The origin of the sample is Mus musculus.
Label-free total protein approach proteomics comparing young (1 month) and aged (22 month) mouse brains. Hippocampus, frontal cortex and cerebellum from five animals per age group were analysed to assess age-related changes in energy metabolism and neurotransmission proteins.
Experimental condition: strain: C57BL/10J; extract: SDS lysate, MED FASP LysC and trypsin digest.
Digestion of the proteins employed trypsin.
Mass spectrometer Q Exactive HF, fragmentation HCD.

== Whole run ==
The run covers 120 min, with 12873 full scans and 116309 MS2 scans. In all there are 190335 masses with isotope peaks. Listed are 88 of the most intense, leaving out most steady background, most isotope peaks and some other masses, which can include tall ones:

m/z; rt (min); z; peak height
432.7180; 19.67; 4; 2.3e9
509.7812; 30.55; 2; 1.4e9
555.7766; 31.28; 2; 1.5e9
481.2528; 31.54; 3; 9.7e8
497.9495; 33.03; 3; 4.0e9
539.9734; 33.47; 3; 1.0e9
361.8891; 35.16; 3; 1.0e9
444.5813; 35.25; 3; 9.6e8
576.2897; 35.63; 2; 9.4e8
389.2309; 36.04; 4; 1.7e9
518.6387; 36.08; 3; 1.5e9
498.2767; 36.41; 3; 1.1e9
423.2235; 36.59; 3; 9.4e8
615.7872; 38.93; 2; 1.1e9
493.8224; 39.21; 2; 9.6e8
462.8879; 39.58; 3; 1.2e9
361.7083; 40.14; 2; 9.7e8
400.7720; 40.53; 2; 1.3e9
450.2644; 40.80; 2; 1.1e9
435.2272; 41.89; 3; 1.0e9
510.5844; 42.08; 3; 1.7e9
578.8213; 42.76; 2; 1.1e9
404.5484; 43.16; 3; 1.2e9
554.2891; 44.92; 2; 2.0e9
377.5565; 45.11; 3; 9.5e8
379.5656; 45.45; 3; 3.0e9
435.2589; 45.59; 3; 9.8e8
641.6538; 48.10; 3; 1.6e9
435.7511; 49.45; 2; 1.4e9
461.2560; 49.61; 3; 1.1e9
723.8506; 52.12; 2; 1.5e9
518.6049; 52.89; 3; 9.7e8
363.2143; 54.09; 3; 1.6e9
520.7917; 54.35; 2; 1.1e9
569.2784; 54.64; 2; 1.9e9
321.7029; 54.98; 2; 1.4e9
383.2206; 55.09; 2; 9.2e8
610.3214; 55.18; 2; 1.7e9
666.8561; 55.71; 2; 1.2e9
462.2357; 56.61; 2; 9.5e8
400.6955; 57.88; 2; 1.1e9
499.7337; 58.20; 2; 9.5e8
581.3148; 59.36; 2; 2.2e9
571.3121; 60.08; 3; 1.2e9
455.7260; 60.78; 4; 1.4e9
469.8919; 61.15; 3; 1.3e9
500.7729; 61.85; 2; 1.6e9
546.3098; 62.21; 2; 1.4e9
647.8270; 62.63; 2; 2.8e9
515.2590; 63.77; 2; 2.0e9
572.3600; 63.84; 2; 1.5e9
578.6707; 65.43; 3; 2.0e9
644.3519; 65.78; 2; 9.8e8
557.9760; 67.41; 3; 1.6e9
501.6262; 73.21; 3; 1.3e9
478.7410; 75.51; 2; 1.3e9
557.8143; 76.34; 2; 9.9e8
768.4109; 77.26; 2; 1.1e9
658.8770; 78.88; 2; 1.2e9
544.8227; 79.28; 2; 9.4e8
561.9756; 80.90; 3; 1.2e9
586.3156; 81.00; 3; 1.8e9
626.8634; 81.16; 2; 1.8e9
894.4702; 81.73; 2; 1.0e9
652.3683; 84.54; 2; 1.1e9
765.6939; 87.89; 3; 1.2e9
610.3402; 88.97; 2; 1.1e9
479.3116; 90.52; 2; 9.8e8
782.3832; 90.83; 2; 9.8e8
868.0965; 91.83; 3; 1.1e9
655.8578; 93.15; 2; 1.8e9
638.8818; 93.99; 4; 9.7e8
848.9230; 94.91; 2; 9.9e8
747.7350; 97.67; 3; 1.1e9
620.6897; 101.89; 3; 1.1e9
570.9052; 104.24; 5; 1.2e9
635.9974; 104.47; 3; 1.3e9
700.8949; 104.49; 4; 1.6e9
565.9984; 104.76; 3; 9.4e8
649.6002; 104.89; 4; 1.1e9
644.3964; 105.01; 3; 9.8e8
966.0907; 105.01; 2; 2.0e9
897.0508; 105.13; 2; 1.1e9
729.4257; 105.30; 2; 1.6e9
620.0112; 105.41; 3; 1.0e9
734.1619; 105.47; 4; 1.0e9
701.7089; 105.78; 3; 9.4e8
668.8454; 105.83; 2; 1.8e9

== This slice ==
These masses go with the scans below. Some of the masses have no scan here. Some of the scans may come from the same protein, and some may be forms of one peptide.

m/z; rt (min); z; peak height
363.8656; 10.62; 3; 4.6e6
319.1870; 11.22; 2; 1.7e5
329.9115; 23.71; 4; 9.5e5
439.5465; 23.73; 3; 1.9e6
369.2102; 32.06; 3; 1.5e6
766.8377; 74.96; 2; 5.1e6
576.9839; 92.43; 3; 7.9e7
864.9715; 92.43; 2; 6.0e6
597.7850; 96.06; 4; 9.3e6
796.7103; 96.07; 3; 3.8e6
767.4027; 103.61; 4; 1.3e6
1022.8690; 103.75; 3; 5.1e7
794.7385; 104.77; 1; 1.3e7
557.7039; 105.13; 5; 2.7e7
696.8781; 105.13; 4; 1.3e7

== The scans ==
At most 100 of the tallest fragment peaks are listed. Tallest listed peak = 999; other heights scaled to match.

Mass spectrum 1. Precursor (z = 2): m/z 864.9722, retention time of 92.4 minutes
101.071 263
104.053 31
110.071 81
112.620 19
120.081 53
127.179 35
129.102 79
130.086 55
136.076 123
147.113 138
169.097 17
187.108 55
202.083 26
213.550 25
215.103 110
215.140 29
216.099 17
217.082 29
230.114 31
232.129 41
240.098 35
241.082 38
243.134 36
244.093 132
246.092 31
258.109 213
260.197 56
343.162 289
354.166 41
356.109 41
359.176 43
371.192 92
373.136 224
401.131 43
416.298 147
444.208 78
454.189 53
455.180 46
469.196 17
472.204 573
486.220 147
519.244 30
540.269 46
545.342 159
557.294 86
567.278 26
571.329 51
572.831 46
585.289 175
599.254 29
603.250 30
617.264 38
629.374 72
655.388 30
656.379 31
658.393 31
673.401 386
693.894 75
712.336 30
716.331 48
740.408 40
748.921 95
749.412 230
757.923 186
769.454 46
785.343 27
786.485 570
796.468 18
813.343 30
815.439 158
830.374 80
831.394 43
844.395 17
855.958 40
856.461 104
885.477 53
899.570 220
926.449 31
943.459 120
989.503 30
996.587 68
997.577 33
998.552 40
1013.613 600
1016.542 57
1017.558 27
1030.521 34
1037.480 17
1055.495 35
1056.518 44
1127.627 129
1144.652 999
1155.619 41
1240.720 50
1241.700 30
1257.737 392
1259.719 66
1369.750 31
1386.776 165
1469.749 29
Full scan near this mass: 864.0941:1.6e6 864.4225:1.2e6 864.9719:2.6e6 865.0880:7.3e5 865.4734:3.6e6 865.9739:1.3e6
Labelled peaks:
y1+: 147.113
y2+: 260.197
y3+: 416.298
y4+: 545.342
y5+: 673.401
y6+: 786.485
y7+: 899.570
y8+: 1013.613
y9+: 1144.652
y9++: 572.831
y10+: 1257.737
y10++: 629.374
y11+: 1386.776
y11++: 693.894
y12++: 757.923
y13++: 815.439
b2+: 215.103
b3+: 343.162
b4+: 472.204
b5+: 585.289
b6+: 716.331
b7+: 830.374
b8+: 943.459
b12+: 1469.749
y1-H2O+: 129.102
y1-NH3+: 130.086
y5-H2O+: 655.388
y5-NH3+: 656.379
y6-NH3+: 769.454
y8-NH3+: 996.587
y9-NH3+: 1127.627
y10-NH3+: 1240.720
y11-NH3+: 1369.750
y12-H2O++: 748.921
y12-NH3++: 749.412
b4-NH3+: 455.180
b5-H2O+: 567.278
b7-NH3+: 813.343
a2+: 187.108
a4+: 444.208
a5+: 557.294
parent-H2O++: 855.958
parent-NH3++: 856.461
internal EI-CO: 215.140
internal DQ-CO: 216.099
internal QE-CO: 230.114
internal QE-H2O: 240.098
internal EI: 243.134
internal DQ: 244.093
internal MN: 246.092
internal QE: 258.109
internal IMN: 359.176
internal QEI: 371.192
internal DQE: 373.136
internal DQEI: 486.220
imm. Q: 101.071
imm. M: 104.053
Interpretation: VDQEIMNIIQERLK
Probability: 99%
Protein: NADH dehydrogenase [ubiquinone] 1 beta subcomplex subunit 10 (Ndufb10, Q9DCS9)

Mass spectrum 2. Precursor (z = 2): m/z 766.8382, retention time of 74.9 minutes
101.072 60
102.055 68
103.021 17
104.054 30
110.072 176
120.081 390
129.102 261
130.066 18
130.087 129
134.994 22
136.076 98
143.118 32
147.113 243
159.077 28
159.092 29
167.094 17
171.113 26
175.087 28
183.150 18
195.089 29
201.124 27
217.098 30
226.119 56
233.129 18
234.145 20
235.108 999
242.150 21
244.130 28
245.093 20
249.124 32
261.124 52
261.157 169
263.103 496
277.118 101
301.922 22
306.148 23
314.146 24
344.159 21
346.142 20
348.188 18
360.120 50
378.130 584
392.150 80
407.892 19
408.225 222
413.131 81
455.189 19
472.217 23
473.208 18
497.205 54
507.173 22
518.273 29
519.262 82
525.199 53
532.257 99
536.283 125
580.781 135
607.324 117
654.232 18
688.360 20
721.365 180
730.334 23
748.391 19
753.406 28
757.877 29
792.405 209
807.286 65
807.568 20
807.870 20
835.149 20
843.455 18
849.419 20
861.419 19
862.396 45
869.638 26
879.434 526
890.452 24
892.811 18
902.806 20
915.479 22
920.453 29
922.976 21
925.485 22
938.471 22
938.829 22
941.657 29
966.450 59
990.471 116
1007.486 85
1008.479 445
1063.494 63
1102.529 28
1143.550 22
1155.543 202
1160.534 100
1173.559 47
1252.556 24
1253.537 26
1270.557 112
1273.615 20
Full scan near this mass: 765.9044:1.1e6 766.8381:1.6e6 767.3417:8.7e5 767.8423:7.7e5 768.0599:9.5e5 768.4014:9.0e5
Labelled peaks:
y1+: 147.113
y2+: 261.157
y3+: 408.225
y4+: 536.283
y5+: 607.324
y6+: 721.365
y7+: 792.405
y8+: 879.434
y9+: 1008.479
y10+: 1155.543
y11+: 1270.557
b2+: 263.103
b3+: 378.130
b4+: 525.199
y1-H2O+: 129.102
y1-NH3+: 130.087
y2-NH3+: 244.130
y4-H2O+: 518.273
y4-NH3+: 519.262
y8-H2O+: 861.419
y9-H2O+: 990.471
y11-H2O+: 1252.556
y11-NH3+: 1253.537
b2-H2O+: 245.093
b3-H2O+: 360.120
a2+: 235.108
a4+: 497.205
internal SA: 159.077
internal FE-CO: 249.124
internal FE: 277.118
internal NAQ: 314.146
internal SANA: 344.159
imm. Q: 101.072
imm. E: 102.055
imm. F: 120.081
Interpretation: DFDFESANAQFNK
Probability: 99%
Protein: Protein LSM14 homolog A (Lsm14a, Q8K2F8)

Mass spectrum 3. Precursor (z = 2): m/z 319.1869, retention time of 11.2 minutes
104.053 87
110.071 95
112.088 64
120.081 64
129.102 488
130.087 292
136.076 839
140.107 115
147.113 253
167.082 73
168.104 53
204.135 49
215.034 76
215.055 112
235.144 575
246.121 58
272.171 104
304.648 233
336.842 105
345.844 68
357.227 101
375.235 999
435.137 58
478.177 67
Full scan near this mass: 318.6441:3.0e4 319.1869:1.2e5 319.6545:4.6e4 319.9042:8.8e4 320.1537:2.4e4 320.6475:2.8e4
Labelled peaks: none
Interpretation: no confident match

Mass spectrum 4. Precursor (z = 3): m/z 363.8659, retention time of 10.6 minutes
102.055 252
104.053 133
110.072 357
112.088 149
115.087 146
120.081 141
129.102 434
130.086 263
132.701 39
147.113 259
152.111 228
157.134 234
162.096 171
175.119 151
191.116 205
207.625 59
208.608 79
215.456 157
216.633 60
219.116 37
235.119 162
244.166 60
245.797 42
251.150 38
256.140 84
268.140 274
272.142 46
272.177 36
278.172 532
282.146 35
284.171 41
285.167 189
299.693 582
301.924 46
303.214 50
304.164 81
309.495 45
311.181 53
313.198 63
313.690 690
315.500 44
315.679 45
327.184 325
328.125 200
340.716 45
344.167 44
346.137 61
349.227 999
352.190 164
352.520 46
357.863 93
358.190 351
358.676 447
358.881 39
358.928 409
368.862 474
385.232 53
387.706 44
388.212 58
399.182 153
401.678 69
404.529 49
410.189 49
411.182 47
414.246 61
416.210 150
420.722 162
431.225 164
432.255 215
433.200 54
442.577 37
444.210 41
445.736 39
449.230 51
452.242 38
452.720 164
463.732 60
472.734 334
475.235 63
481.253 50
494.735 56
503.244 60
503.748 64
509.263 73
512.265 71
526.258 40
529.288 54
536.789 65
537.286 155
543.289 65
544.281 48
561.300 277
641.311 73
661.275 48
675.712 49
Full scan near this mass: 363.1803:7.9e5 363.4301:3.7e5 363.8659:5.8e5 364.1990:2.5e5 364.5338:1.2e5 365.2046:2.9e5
Labelled peaks:
y1+: 147.113
y2+: 303.214
y2++: 152.111
y3+: 432.255
y3++: 216.633
y4+: 561.300
b2+: 285.167
b3+: 416.210
b3++: 208.608
b4+: 529.288
y1-H2O+: 129.102
y1-NH3+: 130.086
y3-H2O+: 414.246
y3-H2O++: 207.625
y4-H2O+: 543.289
b2-NH3+: 268.140
b3-NH3+: 399.182
b4-NH3+: 512.265
b5-NH3+: 641.311
b7-NH3++: 463.732
a3+: 388.212
parent-H2O+++: 357.863
parent-NH3+++: 358.190
imm. E: 102.055
imm. M: 104.053
imm. R-NH3: 112.088
Interpretation: QRMLEERK
Probability: 98%
Protein: NADH dehydrogenase [ubiquinone] 1 beta subcomplex subunit 10 (Ndufb10, Q9DCS9)

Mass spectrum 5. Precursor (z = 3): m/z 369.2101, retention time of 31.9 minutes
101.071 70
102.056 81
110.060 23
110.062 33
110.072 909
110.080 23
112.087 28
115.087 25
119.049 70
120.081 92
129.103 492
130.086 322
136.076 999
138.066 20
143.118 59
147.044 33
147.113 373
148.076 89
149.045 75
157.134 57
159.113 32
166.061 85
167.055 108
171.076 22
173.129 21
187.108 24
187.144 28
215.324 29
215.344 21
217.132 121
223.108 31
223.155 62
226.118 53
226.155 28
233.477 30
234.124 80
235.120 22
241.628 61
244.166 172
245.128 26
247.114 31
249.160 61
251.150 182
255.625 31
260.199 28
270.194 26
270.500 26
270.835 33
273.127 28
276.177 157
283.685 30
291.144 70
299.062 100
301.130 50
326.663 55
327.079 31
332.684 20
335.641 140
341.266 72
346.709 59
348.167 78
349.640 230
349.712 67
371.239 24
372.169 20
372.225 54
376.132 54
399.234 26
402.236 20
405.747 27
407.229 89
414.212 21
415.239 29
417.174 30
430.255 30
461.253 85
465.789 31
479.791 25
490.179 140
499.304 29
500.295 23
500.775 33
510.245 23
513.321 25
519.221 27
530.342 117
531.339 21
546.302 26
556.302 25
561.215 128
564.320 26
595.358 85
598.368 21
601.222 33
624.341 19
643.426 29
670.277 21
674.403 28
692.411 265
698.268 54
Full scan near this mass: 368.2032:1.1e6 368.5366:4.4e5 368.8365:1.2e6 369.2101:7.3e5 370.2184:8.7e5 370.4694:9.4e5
Labelled peaks:
y1+: 147.113
y2+: 260.199
y5+: 595.358
y6+: 692.411
y6++: 346.709
y7++: 415.239
b3+: 414.212
y1-H2O+: 129.103
y1-NH3+: 130.086
y6-H2O+: 674.403
a2+: 249.160
internal PPTHL: 546.302
imm. H: 110.072
imm. Y: 136.076
Interpretation: YLHPPTHLK
Probability: 99%
Protein: Muscleblind-like protein 2 (Mbnl2, Q8C181)

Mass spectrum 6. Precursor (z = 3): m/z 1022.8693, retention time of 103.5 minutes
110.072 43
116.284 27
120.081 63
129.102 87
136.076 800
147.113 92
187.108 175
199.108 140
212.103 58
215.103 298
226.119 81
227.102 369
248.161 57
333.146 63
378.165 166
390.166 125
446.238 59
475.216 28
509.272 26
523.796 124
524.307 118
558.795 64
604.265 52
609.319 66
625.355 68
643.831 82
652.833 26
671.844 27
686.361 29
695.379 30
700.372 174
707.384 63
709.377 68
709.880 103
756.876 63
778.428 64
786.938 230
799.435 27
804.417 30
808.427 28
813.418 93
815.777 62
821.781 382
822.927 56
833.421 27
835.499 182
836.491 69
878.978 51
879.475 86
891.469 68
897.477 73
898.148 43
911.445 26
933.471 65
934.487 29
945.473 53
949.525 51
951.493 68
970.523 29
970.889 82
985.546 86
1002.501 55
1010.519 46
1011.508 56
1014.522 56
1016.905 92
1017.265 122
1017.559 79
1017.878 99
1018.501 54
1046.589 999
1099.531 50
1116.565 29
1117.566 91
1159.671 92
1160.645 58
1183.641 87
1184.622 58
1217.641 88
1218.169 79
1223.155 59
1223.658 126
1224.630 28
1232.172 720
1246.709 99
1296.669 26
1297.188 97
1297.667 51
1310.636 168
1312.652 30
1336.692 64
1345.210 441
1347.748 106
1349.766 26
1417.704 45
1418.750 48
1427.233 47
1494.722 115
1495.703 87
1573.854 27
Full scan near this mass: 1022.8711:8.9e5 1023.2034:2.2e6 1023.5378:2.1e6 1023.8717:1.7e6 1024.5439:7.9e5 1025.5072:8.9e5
Labelled peaks:
y1+: 147.113
y2+: 248.161
y4+: 524.307
y5+: 625.355
y7+: 835.499
y8+: 949.525
y9+: 1046.589
y9++: 523.796
y10+: 1159.671
y11+: 1246.709
y12+: 1347.748
y14++: 786.938
y16++: 878.978
y22++: 1183.641
y23++: 1232.172
y24++: 1296.669
y25++: 1345.210
y26+++: 951.493
b2+: 215.103
b3+: 378.165
b4+: 475.216
b5+: 604.265
b12+: 1310.636
b14+: 1494.722
b21++: 1116.565
y1-H2O+: 129.102
y14-NH3++: 778.428
y23-H2O++: 1223.155
y23-NH3++: 1223.658
y25-NH3++: 1336.692
b19-NH3++: 1002.501
a2+: 187.108
internal TP: 199.108
internal PN: 212.103
internal PQ: 226.119
internal PE: 227.102
internal YPE: 390.166
imm. Y: 136.076
y16++ iso1: 879.475
Interpretation: DVYPEPPSRTPAPSPQTSLPNPITYLTK
Probability: 99%
Protein: NADH dehydrogenase [ubiquinone] 1 beta subcomplex subunit 10 (Ndufb10, Q9DCS9)

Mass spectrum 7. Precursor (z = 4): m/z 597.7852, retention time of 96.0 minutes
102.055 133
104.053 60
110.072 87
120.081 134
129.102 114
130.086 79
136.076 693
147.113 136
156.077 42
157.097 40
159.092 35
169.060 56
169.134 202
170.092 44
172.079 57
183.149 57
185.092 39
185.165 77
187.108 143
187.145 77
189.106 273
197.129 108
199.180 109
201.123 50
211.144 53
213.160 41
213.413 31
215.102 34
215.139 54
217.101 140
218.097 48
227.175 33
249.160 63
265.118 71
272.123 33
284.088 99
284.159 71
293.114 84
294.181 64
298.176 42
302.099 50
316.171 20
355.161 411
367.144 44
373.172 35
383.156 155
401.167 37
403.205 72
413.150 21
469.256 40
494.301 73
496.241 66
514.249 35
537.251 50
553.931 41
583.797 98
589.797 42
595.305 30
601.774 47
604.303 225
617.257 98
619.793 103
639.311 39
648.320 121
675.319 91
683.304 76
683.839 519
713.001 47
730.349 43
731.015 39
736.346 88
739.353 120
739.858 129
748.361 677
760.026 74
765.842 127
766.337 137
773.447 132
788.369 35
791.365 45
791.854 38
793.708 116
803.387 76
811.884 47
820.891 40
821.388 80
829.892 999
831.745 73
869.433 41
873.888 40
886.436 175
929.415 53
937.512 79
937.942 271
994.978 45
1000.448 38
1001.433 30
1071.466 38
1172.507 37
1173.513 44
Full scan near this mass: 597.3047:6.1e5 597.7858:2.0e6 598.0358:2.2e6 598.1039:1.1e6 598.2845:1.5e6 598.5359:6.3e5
Labelled peaks:
y1+: 147.113
y2+: 294.181
y4+++: 189.106
y8++: 583.797
y9++: 648.320
y10++: 683.839
y11++: 748.361
y12++: 829.892
y13++: 886.436
y14++: 937.942
b3+: 302.099
b4+: 401.167
b5+: 514.249
b6+: 617.257
b7+: 730.349
y1-H2O+: 129.102
y1-NH3+: 130.086
y9-H2O++: 639.311
y10-NH3++: 675.319
y11-H2O++: 739.353
y12-H2O++: 820.891
y12-NH3++: 821.388
y14-NH3++: 929.415
b2-H2O+: 169.060
b3-H2O+: 284.088
b4-H2O+: 383.156
b5-H2O+: 496.241
a1+: 102.055
a4+: 373.172
internal VL-CO: 185.165
internal DV-CO: 187.108
internal VL: 213.160
internal DV: 215.102
internal LC: 217.101
internal YE-CO: 265.118
internal GDV: 272.123
internal YE: 293.114
internal VLC: 316.171
imm. M: 104.053
imm. F: 120.081
imm. Y: 136.076
imm. W: 159.092
y11-H2O++ iso1: 739.858
Interpretation: EGDVLCIYEAEMQWRRDFK
Probability: 99%
Protein: NADH dehydrogenase [ubiquinone] 1 beta subcomplex subunit 10 (Ndufb10, Q9DCS9)

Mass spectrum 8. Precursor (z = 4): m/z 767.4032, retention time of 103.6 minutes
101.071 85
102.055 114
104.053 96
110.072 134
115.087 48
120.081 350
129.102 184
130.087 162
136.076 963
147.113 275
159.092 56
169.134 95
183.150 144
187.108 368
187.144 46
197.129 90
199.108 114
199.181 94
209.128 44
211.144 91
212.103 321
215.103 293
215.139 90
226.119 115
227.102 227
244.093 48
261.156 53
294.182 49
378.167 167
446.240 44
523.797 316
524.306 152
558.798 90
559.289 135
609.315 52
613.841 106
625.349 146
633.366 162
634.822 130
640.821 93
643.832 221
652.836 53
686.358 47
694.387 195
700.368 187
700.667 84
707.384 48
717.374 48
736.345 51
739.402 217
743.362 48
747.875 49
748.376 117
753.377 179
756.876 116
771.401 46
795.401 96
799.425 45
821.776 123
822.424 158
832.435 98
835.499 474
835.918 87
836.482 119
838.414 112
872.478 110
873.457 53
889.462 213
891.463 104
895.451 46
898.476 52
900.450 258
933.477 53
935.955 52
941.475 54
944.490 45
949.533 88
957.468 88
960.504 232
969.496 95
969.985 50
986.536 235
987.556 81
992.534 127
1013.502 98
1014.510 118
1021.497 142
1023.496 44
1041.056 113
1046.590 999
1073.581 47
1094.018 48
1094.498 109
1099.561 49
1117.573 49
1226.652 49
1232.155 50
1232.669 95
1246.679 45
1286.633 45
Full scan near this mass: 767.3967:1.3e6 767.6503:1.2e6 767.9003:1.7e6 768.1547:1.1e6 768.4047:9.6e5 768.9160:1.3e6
The same neutral mass as scan 6, in a different charge state and at about the same time. Recurring here: that scan's y1+, y4+, y5+, y7+, y8+, y9+, y9++ and y23++.
Labelled peaks:
y1+: 147.113
y4+: 524.306
y5+: 625.349
y7+: 835.499
y8+: 949.533
y9+: 1046.590
y9++: 523.797
y23++: 1232.155
y23+++: 821.776
b2+: 215.103
b3+: 378.167
b14++: 747.875
y1-H2O+: 129.102
y1-NH3+: 130.087
b9-H2O+: 1023.496
a2+: 187.108
imm. Q: 101.071
imm. E: 102.055
imm. Y: 136.076
Interpretation: DVYPEPPSRTPAPSPQTSLPNPITYLTK
Probability: 90%
Protein: NADH dehydrogenase [ubiquinone] 1 beta subcomplex subunit 10 (Ndufb10, Q9DCS9)

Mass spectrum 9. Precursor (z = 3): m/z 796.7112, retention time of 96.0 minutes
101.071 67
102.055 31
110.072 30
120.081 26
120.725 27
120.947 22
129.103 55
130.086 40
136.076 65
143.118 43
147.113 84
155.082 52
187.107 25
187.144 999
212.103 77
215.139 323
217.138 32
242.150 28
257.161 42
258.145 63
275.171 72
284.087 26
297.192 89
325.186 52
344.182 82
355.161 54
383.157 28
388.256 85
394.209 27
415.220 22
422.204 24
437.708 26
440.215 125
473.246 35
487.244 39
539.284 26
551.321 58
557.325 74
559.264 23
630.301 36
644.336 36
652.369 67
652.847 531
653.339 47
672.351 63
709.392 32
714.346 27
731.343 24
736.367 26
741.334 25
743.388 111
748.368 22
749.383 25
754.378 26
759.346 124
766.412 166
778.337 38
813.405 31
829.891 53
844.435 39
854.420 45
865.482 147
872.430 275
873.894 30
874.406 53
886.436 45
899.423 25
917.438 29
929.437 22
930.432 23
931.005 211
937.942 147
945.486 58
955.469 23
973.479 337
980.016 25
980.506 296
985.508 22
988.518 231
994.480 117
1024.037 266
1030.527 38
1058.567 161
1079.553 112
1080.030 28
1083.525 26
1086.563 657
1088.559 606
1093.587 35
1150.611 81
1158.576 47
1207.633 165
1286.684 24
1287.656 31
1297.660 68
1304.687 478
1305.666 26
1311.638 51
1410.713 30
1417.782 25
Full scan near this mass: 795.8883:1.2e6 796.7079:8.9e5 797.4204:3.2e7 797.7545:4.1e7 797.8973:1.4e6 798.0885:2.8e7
Same neutral mass as scan 7, in a different charge state and at about the same time. Shared peaks include that scan's y1+, y11++, y12++, y13++ and y14++.
Labelled peaks:
y1+: 147.113
y11++: 748.368
y12++: 829.891
y13++: 886.436
y14++: 937.942
y15++: 994.480
y1-H2O+: 129.103
y1-NH3+: 130.086
y14-NH3++: 929.437
b3-H2O+: 284.087
b4-H2O+: 383.157
a1+: 102.055
imm. Q: 101.071
imm. F: 120.081
imm. Y: 136.076
Interpretation: EGDVLCIYEAEMQWRRDFK
Probability: 90%
Protein: NADH dehydrogenase [ubiquinone] 1 beta subcomplex subunit 10 (Ndufb10, Q9DCS9)

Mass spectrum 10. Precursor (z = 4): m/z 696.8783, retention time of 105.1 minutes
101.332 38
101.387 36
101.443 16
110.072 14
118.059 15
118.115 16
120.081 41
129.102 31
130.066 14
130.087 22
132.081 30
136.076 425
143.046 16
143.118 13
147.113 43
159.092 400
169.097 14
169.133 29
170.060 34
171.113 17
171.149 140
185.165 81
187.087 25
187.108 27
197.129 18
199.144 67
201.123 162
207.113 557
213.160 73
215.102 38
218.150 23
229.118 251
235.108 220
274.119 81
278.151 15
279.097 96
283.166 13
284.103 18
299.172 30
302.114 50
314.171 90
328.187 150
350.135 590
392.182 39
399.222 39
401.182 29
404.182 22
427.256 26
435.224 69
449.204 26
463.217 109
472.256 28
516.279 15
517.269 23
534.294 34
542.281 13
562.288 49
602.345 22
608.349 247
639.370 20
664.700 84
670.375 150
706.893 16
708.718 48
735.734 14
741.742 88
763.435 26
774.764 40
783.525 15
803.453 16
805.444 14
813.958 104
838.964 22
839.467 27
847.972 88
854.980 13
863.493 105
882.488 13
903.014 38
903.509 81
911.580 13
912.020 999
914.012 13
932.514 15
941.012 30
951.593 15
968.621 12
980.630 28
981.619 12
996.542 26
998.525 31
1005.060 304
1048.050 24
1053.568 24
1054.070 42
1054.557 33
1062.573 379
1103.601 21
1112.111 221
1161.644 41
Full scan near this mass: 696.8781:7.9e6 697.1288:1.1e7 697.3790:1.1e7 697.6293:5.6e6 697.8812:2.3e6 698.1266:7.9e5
Labelled peaks:
y1+: 147.113
y2+: 218.150
y5+: 639.370
y11++: 706.893
y12++: 763.435
y13++: 813.958
y14++: 863.493
y15++: 912.020
y15+++: 608.349
y16++: 1005.060
y16+++: 670.375
y17++: 1062.573
y17+++: 708.718
y18++: 1112.111
y18+++: 741.742
y19++: 1161.644
y19+++: 774.764
b2+: 235.108
b3+: 350.135
b4+: 463.217
b5+: 562.288
y1-H2O+: 129.102
y1-NH3+: 130.087
y2-NH3+: 201.123
y14-NH3++: 854.980
y15-H2O++: 903.014
y15-NH3++: 903.509
y16-NH3++: 996.542
y17-H2O++: 1053.568
y17-NH3++: 1054.070
y18-NH3++: 1103.601
b14-H2O++: 805.444
a2+: 207.113
a4+: 435.224
a5+: 534.294
internal PV-CO: 169.133
internal VV-CO: 171.149
internal LV-CO: 185.165
internal VD-CO: 187.108
internal PV: 197.129
internal VV: 199.144
internal LV: 213.160
internal VD: 215.102
internal DL: 229.118
internal DW-CO: 274.119
internal YD: 279.097
internal DW: 302.114
internal VVD: 314.171
internal DLV: 328.187
internal YDL: 392.182
internal VDW: 401.182
internal DLVV: 427.256
imm. H: 110.072
imm. F: 120.081
imm. Y: 136.076
imm. W: 159.092
Interpretation: AYDLVVDWPVTLVREFIERQHAK
Probability: 99%
Protein: NADH dehydrogenase [ubiquinone] 1 beta subcomplex subunit 10 (Ndufb10, Q9DCS9)

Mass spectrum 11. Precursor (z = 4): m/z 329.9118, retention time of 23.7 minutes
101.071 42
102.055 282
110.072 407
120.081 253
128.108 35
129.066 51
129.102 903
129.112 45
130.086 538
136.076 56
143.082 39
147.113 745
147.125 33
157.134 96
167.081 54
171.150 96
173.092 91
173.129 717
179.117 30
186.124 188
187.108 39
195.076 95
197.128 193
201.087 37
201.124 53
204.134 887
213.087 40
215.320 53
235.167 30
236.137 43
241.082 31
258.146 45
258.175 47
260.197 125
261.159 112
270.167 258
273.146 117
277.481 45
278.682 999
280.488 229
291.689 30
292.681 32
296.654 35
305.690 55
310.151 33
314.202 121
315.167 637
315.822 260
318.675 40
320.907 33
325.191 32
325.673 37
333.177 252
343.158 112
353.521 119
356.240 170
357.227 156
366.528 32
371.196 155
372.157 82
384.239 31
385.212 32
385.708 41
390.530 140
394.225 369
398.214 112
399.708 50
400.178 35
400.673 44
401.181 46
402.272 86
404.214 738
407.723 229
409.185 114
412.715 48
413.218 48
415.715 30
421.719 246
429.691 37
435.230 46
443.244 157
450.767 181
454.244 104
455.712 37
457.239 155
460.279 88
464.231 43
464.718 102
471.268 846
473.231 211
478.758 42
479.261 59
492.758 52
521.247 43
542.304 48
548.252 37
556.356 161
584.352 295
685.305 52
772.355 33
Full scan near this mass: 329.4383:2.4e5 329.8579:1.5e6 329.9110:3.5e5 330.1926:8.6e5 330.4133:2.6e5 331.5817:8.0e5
Labelled peaks:
y1+: 147.113
y2+: 261.159
y3+: 398.214
y4++: 273.146
y6++: 415.715
y6+++: 277.481
y7++: 473.231
y7+++: 315.822
y8+++: 353.521
b6+: 772.355
y1-H2O+: 129.102
y1-NH3+: 130.086
y7-H2O++: 464.231
y7-NH3++: 464.718
b2-H2O+: 241.082
a1+: 102.055
internal DRE: 401.181
imm. H: 110.072
imm. F: 120.081
imm. R: 129.112
Interpretation: EEIDREFHNK
Probability: 99%
Protein: Protein LSM14 homolog A (Lsm14a, Q8K2F8)

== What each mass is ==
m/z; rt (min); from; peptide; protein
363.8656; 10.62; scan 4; QRMLEERK; Ndufb10
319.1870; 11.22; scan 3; unlabelled; -
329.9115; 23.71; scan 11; EEIDREFHNK; Lsm14a
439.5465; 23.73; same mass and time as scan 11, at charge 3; EEIDREFHNK; Lsm14a
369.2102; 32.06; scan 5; YLHPPTHLK; Mbnl2
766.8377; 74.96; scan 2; DFDFESANAQFNK; Lsm14a
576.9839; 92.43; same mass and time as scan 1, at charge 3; VDQEIMNIIQERLK; Ndufb10
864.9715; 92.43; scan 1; VDQEIMNIIQERLK; Ndufb10
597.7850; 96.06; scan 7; EGDVLCIYEAEMQWRRDFK; Ndufb10
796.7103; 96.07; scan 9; EGDVLCIYEAEMQWRRDFK; Ndufb10
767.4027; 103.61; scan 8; DVYPEPPSRTPAPSPQTSLPNPITYLTK; Ndufb10
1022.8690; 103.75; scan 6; DVYPEPPSRTPAPSPQTSLPNPITYLTK; Ndufb10
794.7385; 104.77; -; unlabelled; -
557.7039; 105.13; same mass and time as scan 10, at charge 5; AYDLVVDWPVTLVREFIERQHAK; Ndufb10
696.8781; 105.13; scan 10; AYDLVVDWPVTLVREFIERQHAK; Ndufb10

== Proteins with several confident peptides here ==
- Scans 1, 4, 6, 7, 8, 9 and 10: 5 peptides of NADH dehydrogenase [ubiquinone] 1 beta subcomplex subunit 10 (Ndufb10, Q9DCS9). These scans cover residues 8-58, 79-111 and 161-168 of its 176 residues.
- Scans 2 and 11: 2 peptides of Protein LSM14 homolog A (Lsm14a, Q8K2F8). These scans cover residues 294-316 of its 462 residues.